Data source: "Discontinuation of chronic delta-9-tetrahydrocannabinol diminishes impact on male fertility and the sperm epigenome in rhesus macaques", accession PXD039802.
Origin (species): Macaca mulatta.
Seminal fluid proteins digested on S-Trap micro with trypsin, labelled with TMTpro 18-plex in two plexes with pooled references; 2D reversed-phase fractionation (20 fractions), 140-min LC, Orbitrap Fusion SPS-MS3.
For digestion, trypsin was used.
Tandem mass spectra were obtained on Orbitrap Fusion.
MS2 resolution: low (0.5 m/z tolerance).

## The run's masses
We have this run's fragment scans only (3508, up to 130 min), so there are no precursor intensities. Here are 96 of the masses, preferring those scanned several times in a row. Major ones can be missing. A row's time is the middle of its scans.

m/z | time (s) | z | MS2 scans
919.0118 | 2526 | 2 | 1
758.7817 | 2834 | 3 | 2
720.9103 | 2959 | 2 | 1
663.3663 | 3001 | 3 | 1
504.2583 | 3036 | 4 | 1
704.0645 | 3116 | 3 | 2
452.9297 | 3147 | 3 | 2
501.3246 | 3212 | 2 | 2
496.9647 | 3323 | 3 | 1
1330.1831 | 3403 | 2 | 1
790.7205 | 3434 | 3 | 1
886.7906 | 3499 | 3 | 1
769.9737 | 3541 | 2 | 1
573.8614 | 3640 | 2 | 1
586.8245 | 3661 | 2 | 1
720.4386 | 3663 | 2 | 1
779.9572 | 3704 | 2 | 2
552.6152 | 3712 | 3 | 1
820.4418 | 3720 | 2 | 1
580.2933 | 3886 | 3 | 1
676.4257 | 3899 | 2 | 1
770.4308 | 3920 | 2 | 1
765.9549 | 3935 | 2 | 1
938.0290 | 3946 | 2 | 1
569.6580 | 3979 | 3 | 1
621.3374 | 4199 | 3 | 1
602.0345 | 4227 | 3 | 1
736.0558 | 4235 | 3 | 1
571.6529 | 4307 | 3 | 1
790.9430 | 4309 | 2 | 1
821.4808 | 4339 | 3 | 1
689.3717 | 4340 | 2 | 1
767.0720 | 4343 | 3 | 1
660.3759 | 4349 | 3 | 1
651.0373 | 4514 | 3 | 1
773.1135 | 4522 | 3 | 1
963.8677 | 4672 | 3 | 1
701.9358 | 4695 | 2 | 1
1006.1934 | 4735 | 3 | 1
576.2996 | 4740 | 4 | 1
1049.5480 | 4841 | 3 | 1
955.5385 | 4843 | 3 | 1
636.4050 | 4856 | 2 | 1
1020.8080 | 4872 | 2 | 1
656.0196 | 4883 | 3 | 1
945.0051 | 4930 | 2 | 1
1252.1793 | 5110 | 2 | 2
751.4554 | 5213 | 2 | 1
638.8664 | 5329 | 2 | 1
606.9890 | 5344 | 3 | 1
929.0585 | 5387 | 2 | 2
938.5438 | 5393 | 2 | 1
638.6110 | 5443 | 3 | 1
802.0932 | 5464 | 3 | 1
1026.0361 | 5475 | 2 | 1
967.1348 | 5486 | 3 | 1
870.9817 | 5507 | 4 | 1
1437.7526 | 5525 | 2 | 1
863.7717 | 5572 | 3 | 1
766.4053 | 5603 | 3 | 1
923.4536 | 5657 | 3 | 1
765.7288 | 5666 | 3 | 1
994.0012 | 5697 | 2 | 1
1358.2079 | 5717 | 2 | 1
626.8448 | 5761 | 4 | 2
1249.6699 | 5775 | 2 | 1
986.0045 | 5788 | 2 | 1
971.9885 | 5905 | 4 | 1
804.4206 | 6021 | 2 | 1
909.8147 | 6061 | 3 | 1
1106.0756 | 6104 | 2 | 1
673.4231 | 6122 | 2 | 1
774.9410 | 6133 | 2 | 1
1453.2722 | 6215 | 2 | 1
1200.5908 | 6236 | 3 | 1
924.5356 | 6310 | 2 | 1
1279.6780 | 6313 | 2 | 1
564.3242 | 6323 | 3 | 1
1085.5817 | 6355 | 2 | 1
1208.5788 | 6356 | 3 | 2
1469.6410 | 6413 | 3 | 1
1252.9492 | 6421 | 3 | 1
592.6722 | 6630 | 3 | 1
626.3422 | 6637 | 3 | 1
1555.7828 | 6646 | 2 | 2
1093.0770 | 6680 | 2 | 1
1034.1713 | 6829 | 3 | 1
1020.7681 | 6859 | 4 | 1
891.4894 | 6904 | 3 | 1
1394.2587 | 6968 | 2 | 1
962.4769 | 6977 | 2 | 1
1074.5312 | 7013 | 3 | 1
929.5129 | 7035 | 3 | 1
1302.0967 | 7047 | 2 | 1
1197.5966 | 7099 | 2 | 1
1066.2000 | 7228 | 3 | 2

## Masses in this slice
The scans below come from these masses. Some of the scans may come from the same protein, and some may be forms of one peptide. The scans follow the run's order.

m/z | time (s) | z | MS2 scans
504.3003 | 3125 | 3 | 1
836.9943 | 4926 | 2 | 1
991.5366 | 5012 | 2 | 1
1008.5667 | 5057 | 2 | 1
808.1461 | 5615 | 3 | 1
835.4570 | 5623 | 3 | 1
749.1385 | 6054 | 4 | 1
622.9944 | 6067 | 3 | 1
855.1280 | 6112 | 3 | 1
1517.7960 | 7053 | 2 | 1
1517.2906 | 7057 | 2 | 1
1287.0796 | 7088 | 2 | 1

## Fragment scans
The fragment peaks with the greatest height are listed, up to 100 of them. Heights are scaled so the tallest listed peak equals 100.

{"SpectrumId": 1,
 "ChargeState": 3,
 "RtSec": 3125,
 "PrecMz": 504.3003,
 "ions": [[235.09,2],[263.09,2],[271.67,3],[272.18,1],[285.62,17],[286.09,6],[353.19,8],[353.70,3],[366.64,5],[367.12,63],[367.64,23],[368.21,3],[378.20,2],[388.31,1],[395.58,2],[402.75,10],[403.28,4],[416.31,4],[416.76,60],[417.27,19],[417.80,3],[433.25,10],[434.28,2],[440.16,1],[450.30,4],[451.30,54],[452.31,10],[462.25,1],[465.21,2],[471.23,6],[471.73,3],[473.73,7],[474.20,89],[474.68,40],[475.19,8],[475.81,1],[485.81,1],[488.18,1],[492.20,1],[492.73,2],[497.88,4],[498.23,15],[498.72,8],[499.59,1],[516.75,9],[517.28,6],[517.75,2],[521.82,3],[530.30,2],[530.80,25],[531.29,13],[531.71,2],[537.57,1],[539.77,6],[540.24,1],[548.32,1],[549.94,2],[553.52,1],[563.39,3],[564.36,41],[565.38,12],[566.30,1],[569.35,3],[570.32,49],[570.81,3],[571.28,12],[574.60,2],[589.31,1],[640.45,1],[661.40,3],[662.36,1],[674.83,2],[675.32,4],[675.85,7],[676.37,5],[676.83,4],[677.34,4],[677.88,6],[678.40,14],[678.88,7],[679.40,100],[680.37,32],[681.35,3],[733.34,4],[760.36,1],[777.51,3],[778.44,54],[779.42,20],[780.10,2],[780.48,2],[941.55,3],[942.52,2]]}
Best match: (+304.21)-QHYVDLK(+304.21) (0.99)
Labelled peaks: b2++ 285.62; b3++ 367.12; b4++ 416.76; b1 433.25; b1 M+1 434.28; y1 451.30; y1 M+1 452.31; y5++ 471.23; b5++ 474.20; precursor-H2O+++ 498.23; b6++ or y6-H2O++ 530.80; y6++ 539.77; y2 564.36; y2 M+1 565.38; b2 570.32; y3-H2O 661.40; y3-H2O M+1 662.36; y3 679.40; y3 M+1 680.37; b3 733.34; y4 778.44; y4 M+1 779.42; y5 941.55

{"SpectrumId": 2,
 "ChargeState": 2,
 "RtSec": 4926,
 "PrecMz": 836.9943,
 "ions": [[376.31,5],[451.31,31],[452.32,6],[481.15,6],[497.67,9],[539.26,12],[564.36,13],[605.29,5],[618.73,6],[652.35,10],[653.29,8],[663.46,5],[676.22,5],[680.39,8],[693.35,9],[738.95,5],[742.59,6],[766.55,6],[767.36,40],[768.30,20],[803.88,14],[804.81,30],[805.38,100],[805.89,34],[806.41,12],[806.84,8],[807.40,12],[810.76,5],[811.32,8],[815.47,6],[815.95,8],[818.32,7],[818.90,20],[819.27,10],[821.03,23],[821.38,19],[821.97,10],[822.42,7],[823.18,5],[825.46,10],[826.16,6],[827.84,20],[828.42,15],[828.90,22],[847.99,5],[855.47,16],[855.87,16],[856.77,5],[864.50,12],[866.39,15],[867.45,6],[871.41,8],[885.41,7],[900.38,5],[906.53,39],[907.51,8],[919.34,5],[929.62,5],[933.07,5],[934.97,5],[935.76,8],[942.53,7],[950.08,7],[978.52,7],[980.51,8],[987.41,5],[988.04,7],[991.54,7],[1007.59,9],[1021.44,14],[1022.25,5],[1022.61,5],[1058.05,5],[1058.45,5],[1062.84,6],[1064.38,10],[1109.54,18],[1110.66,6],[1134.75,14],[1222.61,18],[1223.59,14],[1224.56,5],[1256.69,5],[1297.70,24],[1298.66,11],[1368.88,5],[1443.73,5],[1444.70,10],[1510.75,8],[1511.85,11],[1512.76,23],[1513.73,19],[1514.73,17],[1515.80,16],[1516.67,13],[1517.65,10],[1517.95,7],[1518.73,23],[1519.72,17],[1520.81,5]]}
Best match: (+304.21)-AYLDVNELK(+304.21) (0.99)
Labelled peaks: b1 376.31; y1 451.31; y1 M+1 452.32; b2 539.26; y2 564.36; b3 652.35; y3 693.35; b4 767.36; b4 M+1 768.30; precursor-H2O++ 827.84; b5 866.39; b5 M+1 867.45; y5 906.53; y5 M+1 907.51; b6 980.51; y6 1021.44; y6 M+1 1022.25; b7 1109.54; b7 M+1 1110.66; y7 1134.75; b8 1222.61; b8 M+1 1223.59; y8 1297.70; y8 M+1 1298.66

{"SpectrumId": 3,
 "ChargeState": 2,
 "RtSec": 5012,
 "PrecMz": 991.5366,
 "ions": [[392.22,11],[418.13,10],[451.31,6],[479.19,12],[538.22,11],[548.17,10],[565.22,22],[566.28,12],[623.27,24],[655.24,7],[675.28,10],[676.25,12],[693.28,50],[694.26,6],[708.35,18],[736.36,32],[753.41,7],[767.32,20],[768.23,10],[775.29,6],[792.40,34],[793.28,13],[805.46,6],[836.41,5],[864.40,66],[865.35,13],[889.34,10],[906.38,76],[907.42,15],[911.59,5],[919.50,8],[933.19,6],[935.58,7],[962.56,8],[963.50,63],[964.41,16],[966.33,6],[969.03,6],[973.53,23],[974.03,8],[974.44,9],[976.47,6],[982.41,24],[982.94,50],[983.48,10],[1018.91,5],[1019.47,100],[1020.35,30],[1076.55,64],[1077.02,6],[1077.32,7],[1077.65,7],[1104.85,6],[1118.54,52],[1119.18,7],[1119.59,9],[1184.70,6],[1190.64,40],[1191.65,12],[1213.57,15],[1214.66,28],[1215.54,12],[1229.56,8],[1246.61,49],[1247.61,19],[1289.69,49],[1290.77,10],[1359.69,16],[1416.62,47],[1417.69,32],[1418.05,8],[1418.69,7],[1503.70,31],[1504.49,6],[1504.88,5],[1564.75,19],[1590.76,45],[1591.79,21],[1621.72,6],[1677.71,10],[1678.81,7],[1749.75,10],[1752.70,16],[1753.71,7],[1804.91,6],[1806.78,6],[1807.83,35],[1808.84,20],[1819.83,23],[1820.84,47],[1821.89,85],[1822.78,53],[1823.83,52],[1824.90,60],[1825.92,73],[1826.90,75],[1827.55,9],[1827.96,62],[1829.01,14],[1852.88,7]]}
Best match: (+304.21)-SSSGLQVLNVQFGGER (0.99)
Labelled peaks: b1 392.22; y4 418.13; a2 451.31; b2 479.19; a3 538.22; y5-NH3 or b3-H2O 548.17; y5 565.22; b3 566.28; b4 623.27; y6-H2O 675.28; y6-NH3 676.25; y6 693.28; y6 M+1 694.26; a5 708.35; b5 736.36; y7-NH3 775.29; y7 792.40; y7 M+1 793.28; a6 836.41; b6 864.40; b6 M+1 865.35; y8-NH3 889.34; y8 906.38; y8 M+1 907.42; a7 935.58; b7 963.50; b7 M+1 964.41; precursor-H2O++ 982.94; y9 1019.47; y9 M+1 1020.35; b8 1076.55; y10 1118.54; b9 1190.64; b9 M+1 1191.65; y11-NH3 1229.56; y11 1246.61; y11 M+1 1247.61; b10 1289.69; b10 M+1 1290.77; y12 1359.69; y13 1416.62; y14 1503.70; b12 1564.75; y15 1590.76; y15 M+1 1591.79; b13 1621.72; b14 1678.81; b15 1807.83; b15 M+1 1808.84

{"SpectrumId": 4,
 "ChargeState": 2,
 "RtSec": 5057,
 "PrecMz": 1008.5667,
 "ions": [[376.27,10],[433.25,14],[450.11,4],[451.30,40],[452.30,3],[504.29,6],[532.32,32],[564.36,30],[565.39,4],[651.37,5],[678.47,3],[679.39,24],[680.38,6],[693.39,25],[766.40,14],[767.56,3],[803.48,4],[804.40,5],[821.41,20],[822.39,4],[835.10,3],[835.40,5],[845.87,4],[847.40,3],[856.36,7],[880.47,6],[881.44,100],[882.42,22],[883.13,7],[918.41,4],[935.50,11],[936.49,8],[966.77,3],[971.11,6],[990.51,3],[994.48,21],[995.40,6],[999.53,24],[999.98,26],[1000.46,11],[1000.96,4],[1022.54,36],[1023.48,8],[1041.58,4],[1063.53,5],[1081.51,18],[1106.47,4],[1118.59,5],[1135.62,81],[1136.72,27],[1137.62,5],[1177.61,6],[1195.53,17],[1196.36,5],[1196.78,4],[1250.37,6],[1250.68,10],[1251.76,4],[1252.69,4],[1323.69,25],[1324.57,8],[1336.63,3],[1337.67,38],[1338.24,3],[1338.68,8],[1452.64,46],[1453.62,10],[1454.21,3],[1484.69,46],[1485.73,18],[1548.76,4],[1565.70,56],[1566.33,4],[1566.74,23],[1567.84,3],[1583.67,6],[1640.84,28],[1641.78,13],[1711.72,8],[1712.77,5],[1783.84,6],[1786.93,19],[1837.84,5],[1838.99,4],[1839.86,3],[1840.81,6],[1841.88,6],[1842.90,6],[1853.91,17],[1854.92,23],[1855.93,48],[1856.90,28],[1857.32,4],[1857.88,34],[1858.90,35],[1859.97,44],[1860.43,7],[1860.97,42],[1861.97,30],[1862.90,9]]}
Best match: (+304.21)-AGVFSDLSNQELK(+304.21) (0.99)
Labelled peaks: b1 376.27; b2 433.25; y1 451.30; y1 M+1 452.30; a3 504.29; b3 532.32; y2 564.36; y2 M+1 565.39; a4 651.37; b4 679.39; b4 M+1 680.38; y3 693.39; b5 766.40; b5 M+1 767.56; y4-H2O 803.48; y4-NH3 804.40; y4 821.41; y4 M+1 822.39; b6 881.44; b6 M+1 882.42; y5-NH3 918.41; y5 935.50; y5 M+1 936.49; b7 994.48; b7 M+1 995.40; precursor-H2O++ 999.53; y6 1022.54; y6 M+1 1023.48; b8-H2O 1063.53; b8 1081.51; y7-NH3 1118.59; y7 1135.62; y7 M+1 1136.72; b9-H2O 1177.61; b9 1195.53; b9 M+1 1196.36; y8 1250.68; y8 M+1 1251.76; b10 1323.69; b10 M+1 1324.57; y9 1337.67; b11 1452.64; b11 M+1 1453.62; y10 1484.69; y10 M+1 1485.73; b12-NH3 1548.76; b12 1565.70; y12 1640.84; y12 M+1 1641.78

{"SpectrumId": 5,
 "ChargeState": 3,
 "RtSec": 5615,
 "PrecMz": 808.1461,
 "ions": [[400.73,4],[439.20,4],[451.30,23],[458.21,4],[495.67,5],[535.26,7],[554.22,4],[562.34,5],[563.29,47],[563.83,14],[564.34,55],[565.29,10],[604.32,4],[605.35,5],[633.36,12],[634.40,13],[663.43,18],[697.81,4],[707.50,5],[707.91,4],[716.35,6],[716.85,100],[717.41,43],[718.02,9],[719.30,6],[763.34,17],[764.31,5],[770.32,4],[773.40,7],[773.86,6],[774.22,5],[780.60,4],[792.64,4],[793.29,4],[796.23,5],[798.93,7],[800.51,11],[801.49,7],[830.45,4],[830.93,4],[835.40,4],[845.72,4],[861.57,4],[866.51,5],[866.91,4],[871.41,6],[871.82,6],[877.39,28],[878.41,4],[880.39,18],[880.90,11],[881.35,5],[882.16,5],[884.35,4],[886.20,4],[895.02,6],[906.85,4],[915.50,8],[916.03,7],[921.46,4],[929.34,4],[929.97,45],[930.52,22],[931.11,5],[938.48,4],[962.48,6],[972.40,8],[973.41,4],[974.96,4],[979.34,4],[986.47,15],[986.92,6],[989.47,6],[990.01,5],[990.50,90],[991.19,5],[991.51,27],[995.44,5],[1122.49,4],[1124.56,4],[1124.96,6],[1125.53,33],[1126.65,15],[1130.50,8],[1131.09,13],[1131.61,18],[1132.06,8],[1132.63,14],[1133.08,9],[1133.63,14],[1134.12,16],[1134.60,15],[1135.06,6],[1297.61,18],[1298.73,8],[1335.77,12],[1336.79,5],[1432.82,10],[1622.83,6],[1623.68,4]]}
Best match: (+304.21)-ETVENLPPLPLDHVLK(+304.21) (0.99)
Labelled peaks: y4++ 400.73; y1 451.30; y5++ 458.21; b2 535.26; y7++ 563.29; y2 564.34; y2 M+1 565.29; b3 634.40; y3 663.43; b10++ 697.81; y10++ 716.85; b4 763.34; b4 M+1 764.31; y11++ 773.40; y4 800.51; y4 M+1 801.49; y12++ 830.45; b5 877.39; b5 M+1 878.41; b13++ 880.39; y13++ 895.02; y5 915.50; b14++ 929.97; b6-H2O 972.40; b15++ 986.47; b6 990.50; y7 1125.53; y7 M+1 1126.65; b9 1297.61; b9 M+1 1298.73; y9 1335.77; y9 M+1 1336.79; y10 1432.82; b12 1622.83; b12 M+1 1623.68

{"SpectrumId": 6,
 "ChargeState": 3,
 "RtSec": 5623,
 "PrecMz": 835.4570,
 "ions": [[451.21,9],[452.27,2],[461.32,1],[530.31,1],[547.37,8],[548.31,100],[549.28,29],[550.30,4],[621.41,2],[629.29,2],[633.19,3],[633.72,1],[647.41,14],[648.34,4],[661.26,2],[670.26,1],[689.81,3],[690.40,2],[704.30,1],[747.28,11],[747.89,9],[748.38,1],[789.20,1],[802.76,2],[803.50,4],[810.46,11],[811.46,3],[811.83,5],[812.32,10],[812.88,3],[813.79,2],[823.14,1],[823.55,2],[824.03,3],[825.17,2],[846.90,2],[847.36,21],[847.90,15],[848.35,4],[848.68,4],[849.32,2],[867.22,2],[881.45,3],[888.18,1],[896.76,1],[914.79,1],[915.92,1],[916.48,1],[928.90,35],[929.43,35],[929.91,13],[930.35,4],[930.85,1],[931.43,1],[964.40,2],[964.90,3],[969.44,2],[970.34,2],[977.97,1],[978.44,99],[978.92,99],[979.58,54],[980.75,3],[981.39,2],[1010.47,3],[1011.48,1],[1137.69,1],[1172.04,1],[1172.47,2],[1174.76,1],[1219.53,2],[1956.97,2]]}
Best match: (+304.21)-RPC(+57.02)FSALELDEAYVPK(+304.21) picked at isotope +1 (0.90)
Labelled peaks: y1 451.21; y1 M+1 452.27; y2 548.31; y2 M+1 549.28; b8++ 633.19; y3 647.41; y3 M+1 648.34; b9++ 689.81; b10++ 747.28; y4 810.46; y4 M+1 811.46; b11++ 812.32; b12++ 847.90; y5 881.45; b13++ 928.90; y14-H2O++ 964.40; b14++ 978.92; y6 1010.47; y6 M+1 1011.48

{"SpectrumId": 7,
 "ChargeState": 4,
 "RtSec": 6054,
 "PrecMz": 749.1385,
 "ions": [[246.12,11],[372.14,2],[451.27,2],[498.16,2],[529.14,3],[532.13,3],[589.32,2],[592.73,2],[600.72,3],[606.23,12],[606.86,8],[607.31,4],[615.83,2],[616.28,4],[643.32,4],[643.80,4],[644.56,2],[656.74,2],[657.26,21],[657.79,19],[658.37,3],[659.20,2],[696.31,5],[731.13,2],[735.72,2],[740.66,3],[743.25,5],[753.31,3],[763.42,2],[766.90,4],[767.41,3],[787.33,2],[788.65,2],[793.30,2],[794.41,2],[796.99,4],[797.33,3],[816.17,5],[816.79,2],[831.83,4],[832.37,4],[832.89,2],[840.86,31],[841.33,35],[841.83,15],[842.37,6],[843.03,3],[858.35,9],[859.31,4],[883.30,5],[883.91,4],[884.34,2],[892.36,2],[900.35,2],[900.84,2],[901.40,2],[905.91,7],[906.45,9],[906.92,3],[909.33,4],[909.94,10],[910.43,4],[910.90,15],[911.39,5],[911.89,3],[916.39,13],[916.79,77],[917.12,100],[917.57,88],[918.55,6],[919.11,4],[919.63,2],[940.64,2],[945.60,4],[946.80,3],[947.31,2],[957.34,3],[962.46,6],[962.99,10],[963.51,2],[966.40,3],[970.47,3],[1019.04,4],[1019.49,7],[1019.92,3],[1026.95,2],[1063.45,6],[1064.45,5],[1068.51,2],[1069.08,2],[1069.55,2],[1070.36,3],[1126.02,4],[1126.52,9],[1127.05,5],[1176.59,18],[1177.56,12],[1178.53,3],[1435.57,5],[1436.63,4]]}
Best match: (+304.21)-YVEGYFLHPTGLELLVDHGSTDAR (0.99)
Labelled peaks: y2 246.12; y6 606.23; b8++ 657.79; b3 696.31; y7 743.25; b4 753.31; y16++ 840.86; y8 858.35; y8 M+1 859.31; b13++ 906.45; y17++ 909.94; b22-H2O+++ 910.90; b5 916.39; b22+++ 917.12; y9 957.34; b14++ 962.99; b15++ 1019.04; b6 1063.45; b16++ 1068.51; b17++ 1126.52; b7 1176.59; b7 M+1 1177.56

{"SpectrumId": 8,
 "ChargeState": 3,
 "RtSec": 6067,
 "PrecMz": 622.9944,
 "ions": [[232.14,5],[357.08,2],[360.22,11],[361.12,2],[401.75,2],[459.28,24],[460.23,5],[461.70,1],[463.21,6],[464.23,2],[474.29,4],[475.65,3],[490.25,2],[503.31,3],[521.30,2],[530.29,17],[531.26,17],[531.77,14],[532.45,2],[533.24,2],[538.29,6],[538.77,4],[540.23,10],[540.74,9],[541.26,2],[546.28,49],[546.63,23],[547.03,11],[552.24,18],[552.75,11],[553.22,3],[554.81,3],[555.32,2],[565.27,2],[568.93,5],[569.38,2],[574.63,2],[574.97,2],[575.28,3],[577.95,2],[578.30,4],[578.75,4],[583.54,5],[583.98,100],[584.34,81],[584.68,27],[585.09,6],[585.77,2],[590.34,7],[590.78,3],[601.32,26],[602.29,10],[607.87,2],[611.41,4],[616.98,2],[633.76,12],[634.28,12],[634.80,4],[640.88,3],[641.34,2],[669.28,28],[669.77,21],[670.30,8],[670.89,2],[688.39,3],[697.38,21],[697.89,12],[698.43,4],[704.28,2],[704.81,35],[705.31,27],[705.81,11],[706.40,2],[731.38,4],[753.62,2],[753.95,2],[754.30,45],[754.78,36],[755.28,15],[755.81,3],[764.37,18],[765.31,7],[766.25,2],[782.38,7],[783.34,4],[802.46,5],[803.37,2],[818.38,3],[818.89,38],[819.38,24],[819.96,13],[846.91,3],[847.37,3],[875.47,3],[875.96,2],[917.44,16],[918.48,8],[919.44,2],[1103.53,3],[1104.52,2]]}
Best match: (+304.21)-DTPLADWYAAVQGR (0.99)
Labelled peaks: y2 232.14; y3 360.22; y3 M+1 361.12; y4 459.28; y4 M+1 460.23; y8++ 475.65; b2-H2O 503.31; b2 521.30; y5 530.29; b7++ 552.24; y10++ 568.93; y6-NH3 584.34; a3 590.34; y6 601.32; y6 M+1 602.29; b8++ 634.28; b9++ 669.28; b10++ 704.81; b4 731.38; b11++ 754.30; y7 764.37; y7 M+1 765.31; b5 802.46; b5 M+1 803.37; b12++ 818.89; b13++ 846.91; b6 917.44; b6 M+1 918.48; b7 1103.53; b7 M+1 1104.52

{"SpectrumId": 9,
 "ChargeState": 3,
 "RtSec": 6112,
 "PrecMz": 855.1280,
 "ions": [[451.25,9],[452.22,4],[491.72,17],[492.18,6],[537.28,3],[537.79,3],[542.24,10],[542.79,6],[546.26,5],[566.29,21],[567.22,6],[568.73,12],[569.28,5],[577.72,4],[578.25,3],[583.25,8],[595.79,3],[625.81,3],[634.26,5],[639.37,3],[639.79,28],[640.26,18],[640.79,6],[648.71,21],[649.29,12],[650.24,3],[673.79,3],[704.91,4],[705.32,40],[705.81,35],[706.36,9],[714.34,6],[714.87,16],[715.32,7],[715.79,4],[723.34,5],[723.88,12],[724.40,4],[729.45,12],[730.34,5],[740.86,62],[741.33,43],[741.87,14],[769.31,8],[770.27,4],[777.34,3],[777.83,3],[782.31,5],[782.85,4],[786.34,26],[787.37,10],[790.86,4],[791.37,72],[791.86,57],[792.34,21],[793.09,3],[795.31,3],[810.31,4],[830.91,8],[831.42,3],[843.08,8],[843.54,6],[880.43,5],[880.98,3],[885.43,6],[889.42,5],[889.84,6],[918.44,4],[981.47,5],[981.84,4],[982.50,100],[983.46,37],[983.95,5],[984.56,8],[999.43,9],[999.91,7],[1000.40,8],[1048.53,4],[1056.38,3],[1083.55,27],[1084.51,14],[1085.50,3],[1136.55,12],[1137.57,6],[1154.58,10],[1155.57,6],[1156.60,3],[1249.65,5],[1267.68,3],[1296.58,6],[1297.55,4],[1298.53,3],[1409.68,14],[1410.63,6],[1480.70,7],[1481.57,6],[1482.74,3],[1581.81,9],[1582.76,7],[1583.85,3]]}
Best match: none found

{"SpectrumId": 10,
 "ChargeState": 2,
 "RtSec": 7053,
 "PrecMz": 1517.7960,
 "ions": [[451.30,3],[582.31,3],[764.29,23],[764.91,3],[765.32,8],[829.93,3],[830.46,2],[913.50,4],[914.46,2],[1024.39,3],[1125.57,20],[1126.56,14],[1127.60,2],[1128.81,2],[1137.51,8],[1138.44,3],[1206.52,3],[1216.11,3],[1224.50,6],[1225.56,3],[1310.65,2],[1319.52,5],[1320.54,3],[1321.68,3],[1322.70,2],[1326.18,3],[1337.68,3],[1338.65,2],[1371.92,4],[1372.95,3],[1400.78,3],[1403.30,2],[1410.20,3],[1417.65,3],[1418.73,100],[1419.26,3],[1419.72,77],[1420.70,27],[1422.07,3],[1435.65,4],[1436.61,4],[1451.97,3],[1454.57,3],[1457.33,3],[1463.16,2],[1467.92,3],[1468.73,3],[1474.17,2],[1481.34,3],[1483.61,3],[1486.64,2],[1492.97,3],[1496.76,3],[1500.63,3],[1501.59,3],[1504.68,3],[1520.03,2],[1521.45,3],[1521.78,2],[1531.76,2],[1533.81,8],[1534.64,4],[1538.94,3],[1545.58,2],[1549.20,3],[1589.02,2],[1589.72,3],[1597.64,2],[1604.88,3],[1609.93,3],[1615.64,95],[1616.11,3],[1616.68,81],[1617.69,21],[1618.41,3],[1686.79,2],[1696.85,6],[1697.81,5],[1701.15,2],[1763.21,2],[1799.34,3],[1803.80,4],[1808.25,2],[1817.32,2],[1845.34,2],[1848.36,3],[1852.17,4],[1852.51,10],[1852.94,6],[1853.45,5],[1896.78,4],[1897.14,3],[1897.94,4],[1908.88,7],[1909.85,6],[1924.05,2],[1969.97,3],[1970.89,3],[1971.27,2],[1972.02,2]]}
Best match: (+304.21)-SQEDPYLSIYDPPVPDFAIMK(+304.21) picked at isotope +1 (0.99)
Labelled peaks: y1 451.30; y2 582.31; b4 764.29; y5 913.50; y5 M+1 914.46; b6 1024.39; y7 1125.57; y7 M+1 1126.56; b7 1137.51; b7 M+1 1138.44; b8-H2O 1206.52; b8 1224.50; b8 M+1 1225.56; b9-H2O 1319.52; y9 1321.68; y9 M+1 1322.70; b9 1337.68; b9 M+1 1338.65; y10-H2O 1400.78; y10 1418.73; b10-NH3 1483.61; b10 1500.63; b10 M+1 1501.59; y11 1533.81; y11 M+1 1534.64; b11-H2O 1597.64; b11 1615.64; y12 1696.85; y12 M+1 1697.81; b14 1908.88; b14 M+1 1909.85

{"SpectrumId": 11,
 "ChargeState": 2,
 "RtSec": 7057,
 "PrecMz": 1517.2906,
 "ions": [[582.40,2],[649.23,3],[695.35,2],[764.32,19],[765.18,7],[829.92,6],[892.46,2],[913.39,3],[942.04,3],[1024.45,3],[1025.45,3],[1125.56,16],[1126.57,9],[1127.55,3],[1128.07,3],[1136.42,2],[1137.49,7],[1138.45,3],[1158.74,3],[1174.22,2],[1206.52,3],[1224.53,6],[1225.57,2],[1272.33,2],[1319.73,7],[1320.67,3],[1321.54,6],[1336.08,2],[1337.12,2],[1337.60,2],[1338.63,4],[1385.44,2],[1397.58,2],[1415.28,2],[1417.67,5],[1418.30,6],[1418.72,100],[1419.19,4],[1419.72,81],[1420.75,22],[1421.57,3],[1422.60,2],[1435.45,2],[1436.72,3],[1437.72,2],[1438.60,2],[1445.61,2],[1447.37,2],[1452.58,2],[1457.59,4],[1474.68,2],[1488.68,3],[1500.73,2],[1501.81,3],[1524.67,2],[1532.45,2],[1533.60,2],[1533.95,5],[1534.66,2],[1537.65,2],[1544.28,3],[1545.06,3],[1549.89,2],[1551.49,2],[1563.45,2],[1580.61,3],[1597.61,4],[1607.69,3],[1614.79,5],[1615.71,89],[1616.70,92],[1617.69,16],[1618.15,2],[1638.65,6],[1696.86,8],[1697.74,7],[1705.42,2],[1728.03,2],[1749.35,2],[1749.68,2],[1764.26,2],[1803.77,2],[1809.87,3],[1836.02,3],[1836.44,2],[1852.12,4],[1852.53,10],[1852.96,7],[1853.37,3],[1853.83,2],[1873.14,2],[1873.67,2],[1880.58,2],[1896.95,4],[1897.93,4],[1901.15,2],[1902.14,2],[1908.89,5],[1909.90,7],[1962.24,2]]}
Best match: (+304.21)-SQEDPYLSIYDPPVPDFAIMK(+304.21) (0.99)
Labelled peaks: y2 582.40; b3 649.23; y3 695.35; b4 764.32; b4 M+1 765.18; y5 913.39; b6 1024.45; y7 1125.56; y7 M+1 1126.57; b7 1137.49; b7 M+1 1138.45; b8 1224.53; b8 M+1 1225.57; b9-H2O 1319.73; b9 1337.60; y10 1418.72; b10 1500.73; b11-H2O 1597.61; b11 1615.71; b11 M+1 1616.70; y12 1696.86; y12 M+1 1697.74; y14 1896.95; y14 M+1 1897.93; b14 1908.89; b14 M+1 1909.90

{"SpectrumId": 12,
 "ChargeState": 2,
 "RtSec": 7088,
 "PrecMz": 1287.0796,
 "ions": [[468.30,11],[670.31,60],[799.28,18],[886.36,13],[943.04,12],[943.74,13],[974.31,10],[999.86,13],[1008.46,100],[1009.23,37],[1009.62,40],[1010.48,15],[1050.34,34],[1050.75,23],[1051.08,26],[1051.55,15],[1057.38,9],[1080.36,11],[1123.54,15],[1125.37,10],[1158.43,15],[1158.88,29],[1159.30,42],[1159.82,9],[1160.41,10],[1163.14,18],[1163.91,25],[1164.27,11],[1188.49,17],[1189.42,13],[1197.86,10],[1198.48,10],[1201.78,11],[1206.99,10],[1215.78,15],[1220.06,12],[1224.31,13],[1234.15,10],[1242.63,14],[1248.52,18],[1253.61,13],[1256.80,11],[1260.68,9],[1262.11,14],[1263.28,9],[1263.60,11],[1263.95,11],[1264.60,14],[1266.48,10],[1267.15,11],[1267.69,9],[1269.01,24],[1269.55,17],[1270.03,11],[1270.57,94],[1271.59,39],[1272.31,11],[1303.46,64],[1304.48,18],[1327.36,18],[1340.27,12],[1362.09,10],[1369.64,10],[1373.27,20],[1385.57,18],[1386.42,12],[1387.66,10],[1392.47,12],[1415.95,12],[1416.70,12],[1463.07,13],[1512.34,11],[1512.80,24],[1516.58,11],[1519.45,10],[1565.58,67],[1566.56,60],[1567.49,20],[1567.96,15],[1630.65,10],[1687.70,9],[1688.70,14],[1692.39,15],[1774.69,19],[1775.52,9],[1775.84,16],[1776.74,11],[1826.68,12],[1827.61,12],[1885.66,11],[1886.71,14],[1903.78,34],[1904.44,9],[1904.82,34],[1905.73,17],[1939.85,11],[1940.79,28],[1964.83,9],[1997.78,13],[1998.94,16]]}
Best match: (+304.21)-YSDESGNMDFDNFISC(+57.02)LVR (0.99)
Labelled peaks: b1 468.30; b3 670.31; b4 799.28; b5 886.36; y8 1008.46; b7 1057.38; y9 1123.54; b8 1188.49; b8 M+1 1189.42; y10 1270.57; y10 M+1 1271.59; b9 1303.46; b9 M+1 1304.48; y11 1385.57; y11 M+1 1386.42; y12 1516.58; b11 1565.58; b11 M+1 1566.56; y13 1630.65; y14 1687.70; y15 1774.69; y15 M+1 1775.52; b13 1826.68; b13 M+1 1827.61; y16 1903.78; b14 1939.85

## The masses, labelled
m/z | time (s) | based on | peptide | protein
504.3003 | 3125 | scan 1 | (+304.21)-QHYVDLK(+304.21) | NME2
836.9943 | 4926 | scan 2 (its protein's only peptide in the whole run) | (+304.21)-AYLDVNELK(+304.21) | PAPPA (rests on one peptide)
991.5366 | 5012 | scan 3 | (+304.21)-SSSGLQVLNVQFGGER | Amine oxidase (G7MNG0)
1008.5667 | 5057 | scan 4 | (+304.21)-AGVFSDLSNQELK(+304.21) | Amine oxidase (G7MNG0)
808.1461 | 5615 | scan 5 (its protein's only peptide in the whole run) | (+304.21)-ETVENLPPLPLDHVLK(+304.21) | SLC38A10 (rests on one peptide)
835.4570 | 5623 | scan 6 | (+304.21)-RPC(+57.02)FSALELDEAYVPK(+304.21) picked at isotope +1 | ALB
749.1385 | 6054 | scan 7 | (+304.21)-YVEGYFLHPTGLELLVDHGSTDAR | Amine oxidase (G7MNG0)
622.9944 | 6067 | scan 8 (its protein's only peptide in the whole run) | (+304.21)-DTPLADWYAAVQGR | A4GALT (rests on one peptide)
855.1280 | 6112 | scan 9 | not assigned | -
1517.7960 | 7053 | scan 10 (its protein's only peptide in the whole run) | (+304.21)-SQEDPYLSIYDPPVPDFAIMK(+304.21) picked at isotope +1 | MPI (rests on one peptide)
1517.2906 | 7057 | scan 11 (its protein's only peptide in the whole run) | (+304.21)-SQEDPYLSIYDPPVPDFAIMK(+304.21) | MPI (rests on one peptide)
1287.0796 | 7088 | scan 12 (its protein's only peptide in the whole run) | (+304.21)-YSDESGNMDFDNFISC(+57.02)LVR | EF-hand domain-containing protein (G7NMT5) (rests on one peptide)

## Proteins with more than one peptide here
- Scans 3, 4 and 7: 3 peptides of Amine oxidase (EGK_14339, G7MNG0). These scans cover residues 34-46, 210-233 and 334-349 of its 755 residues.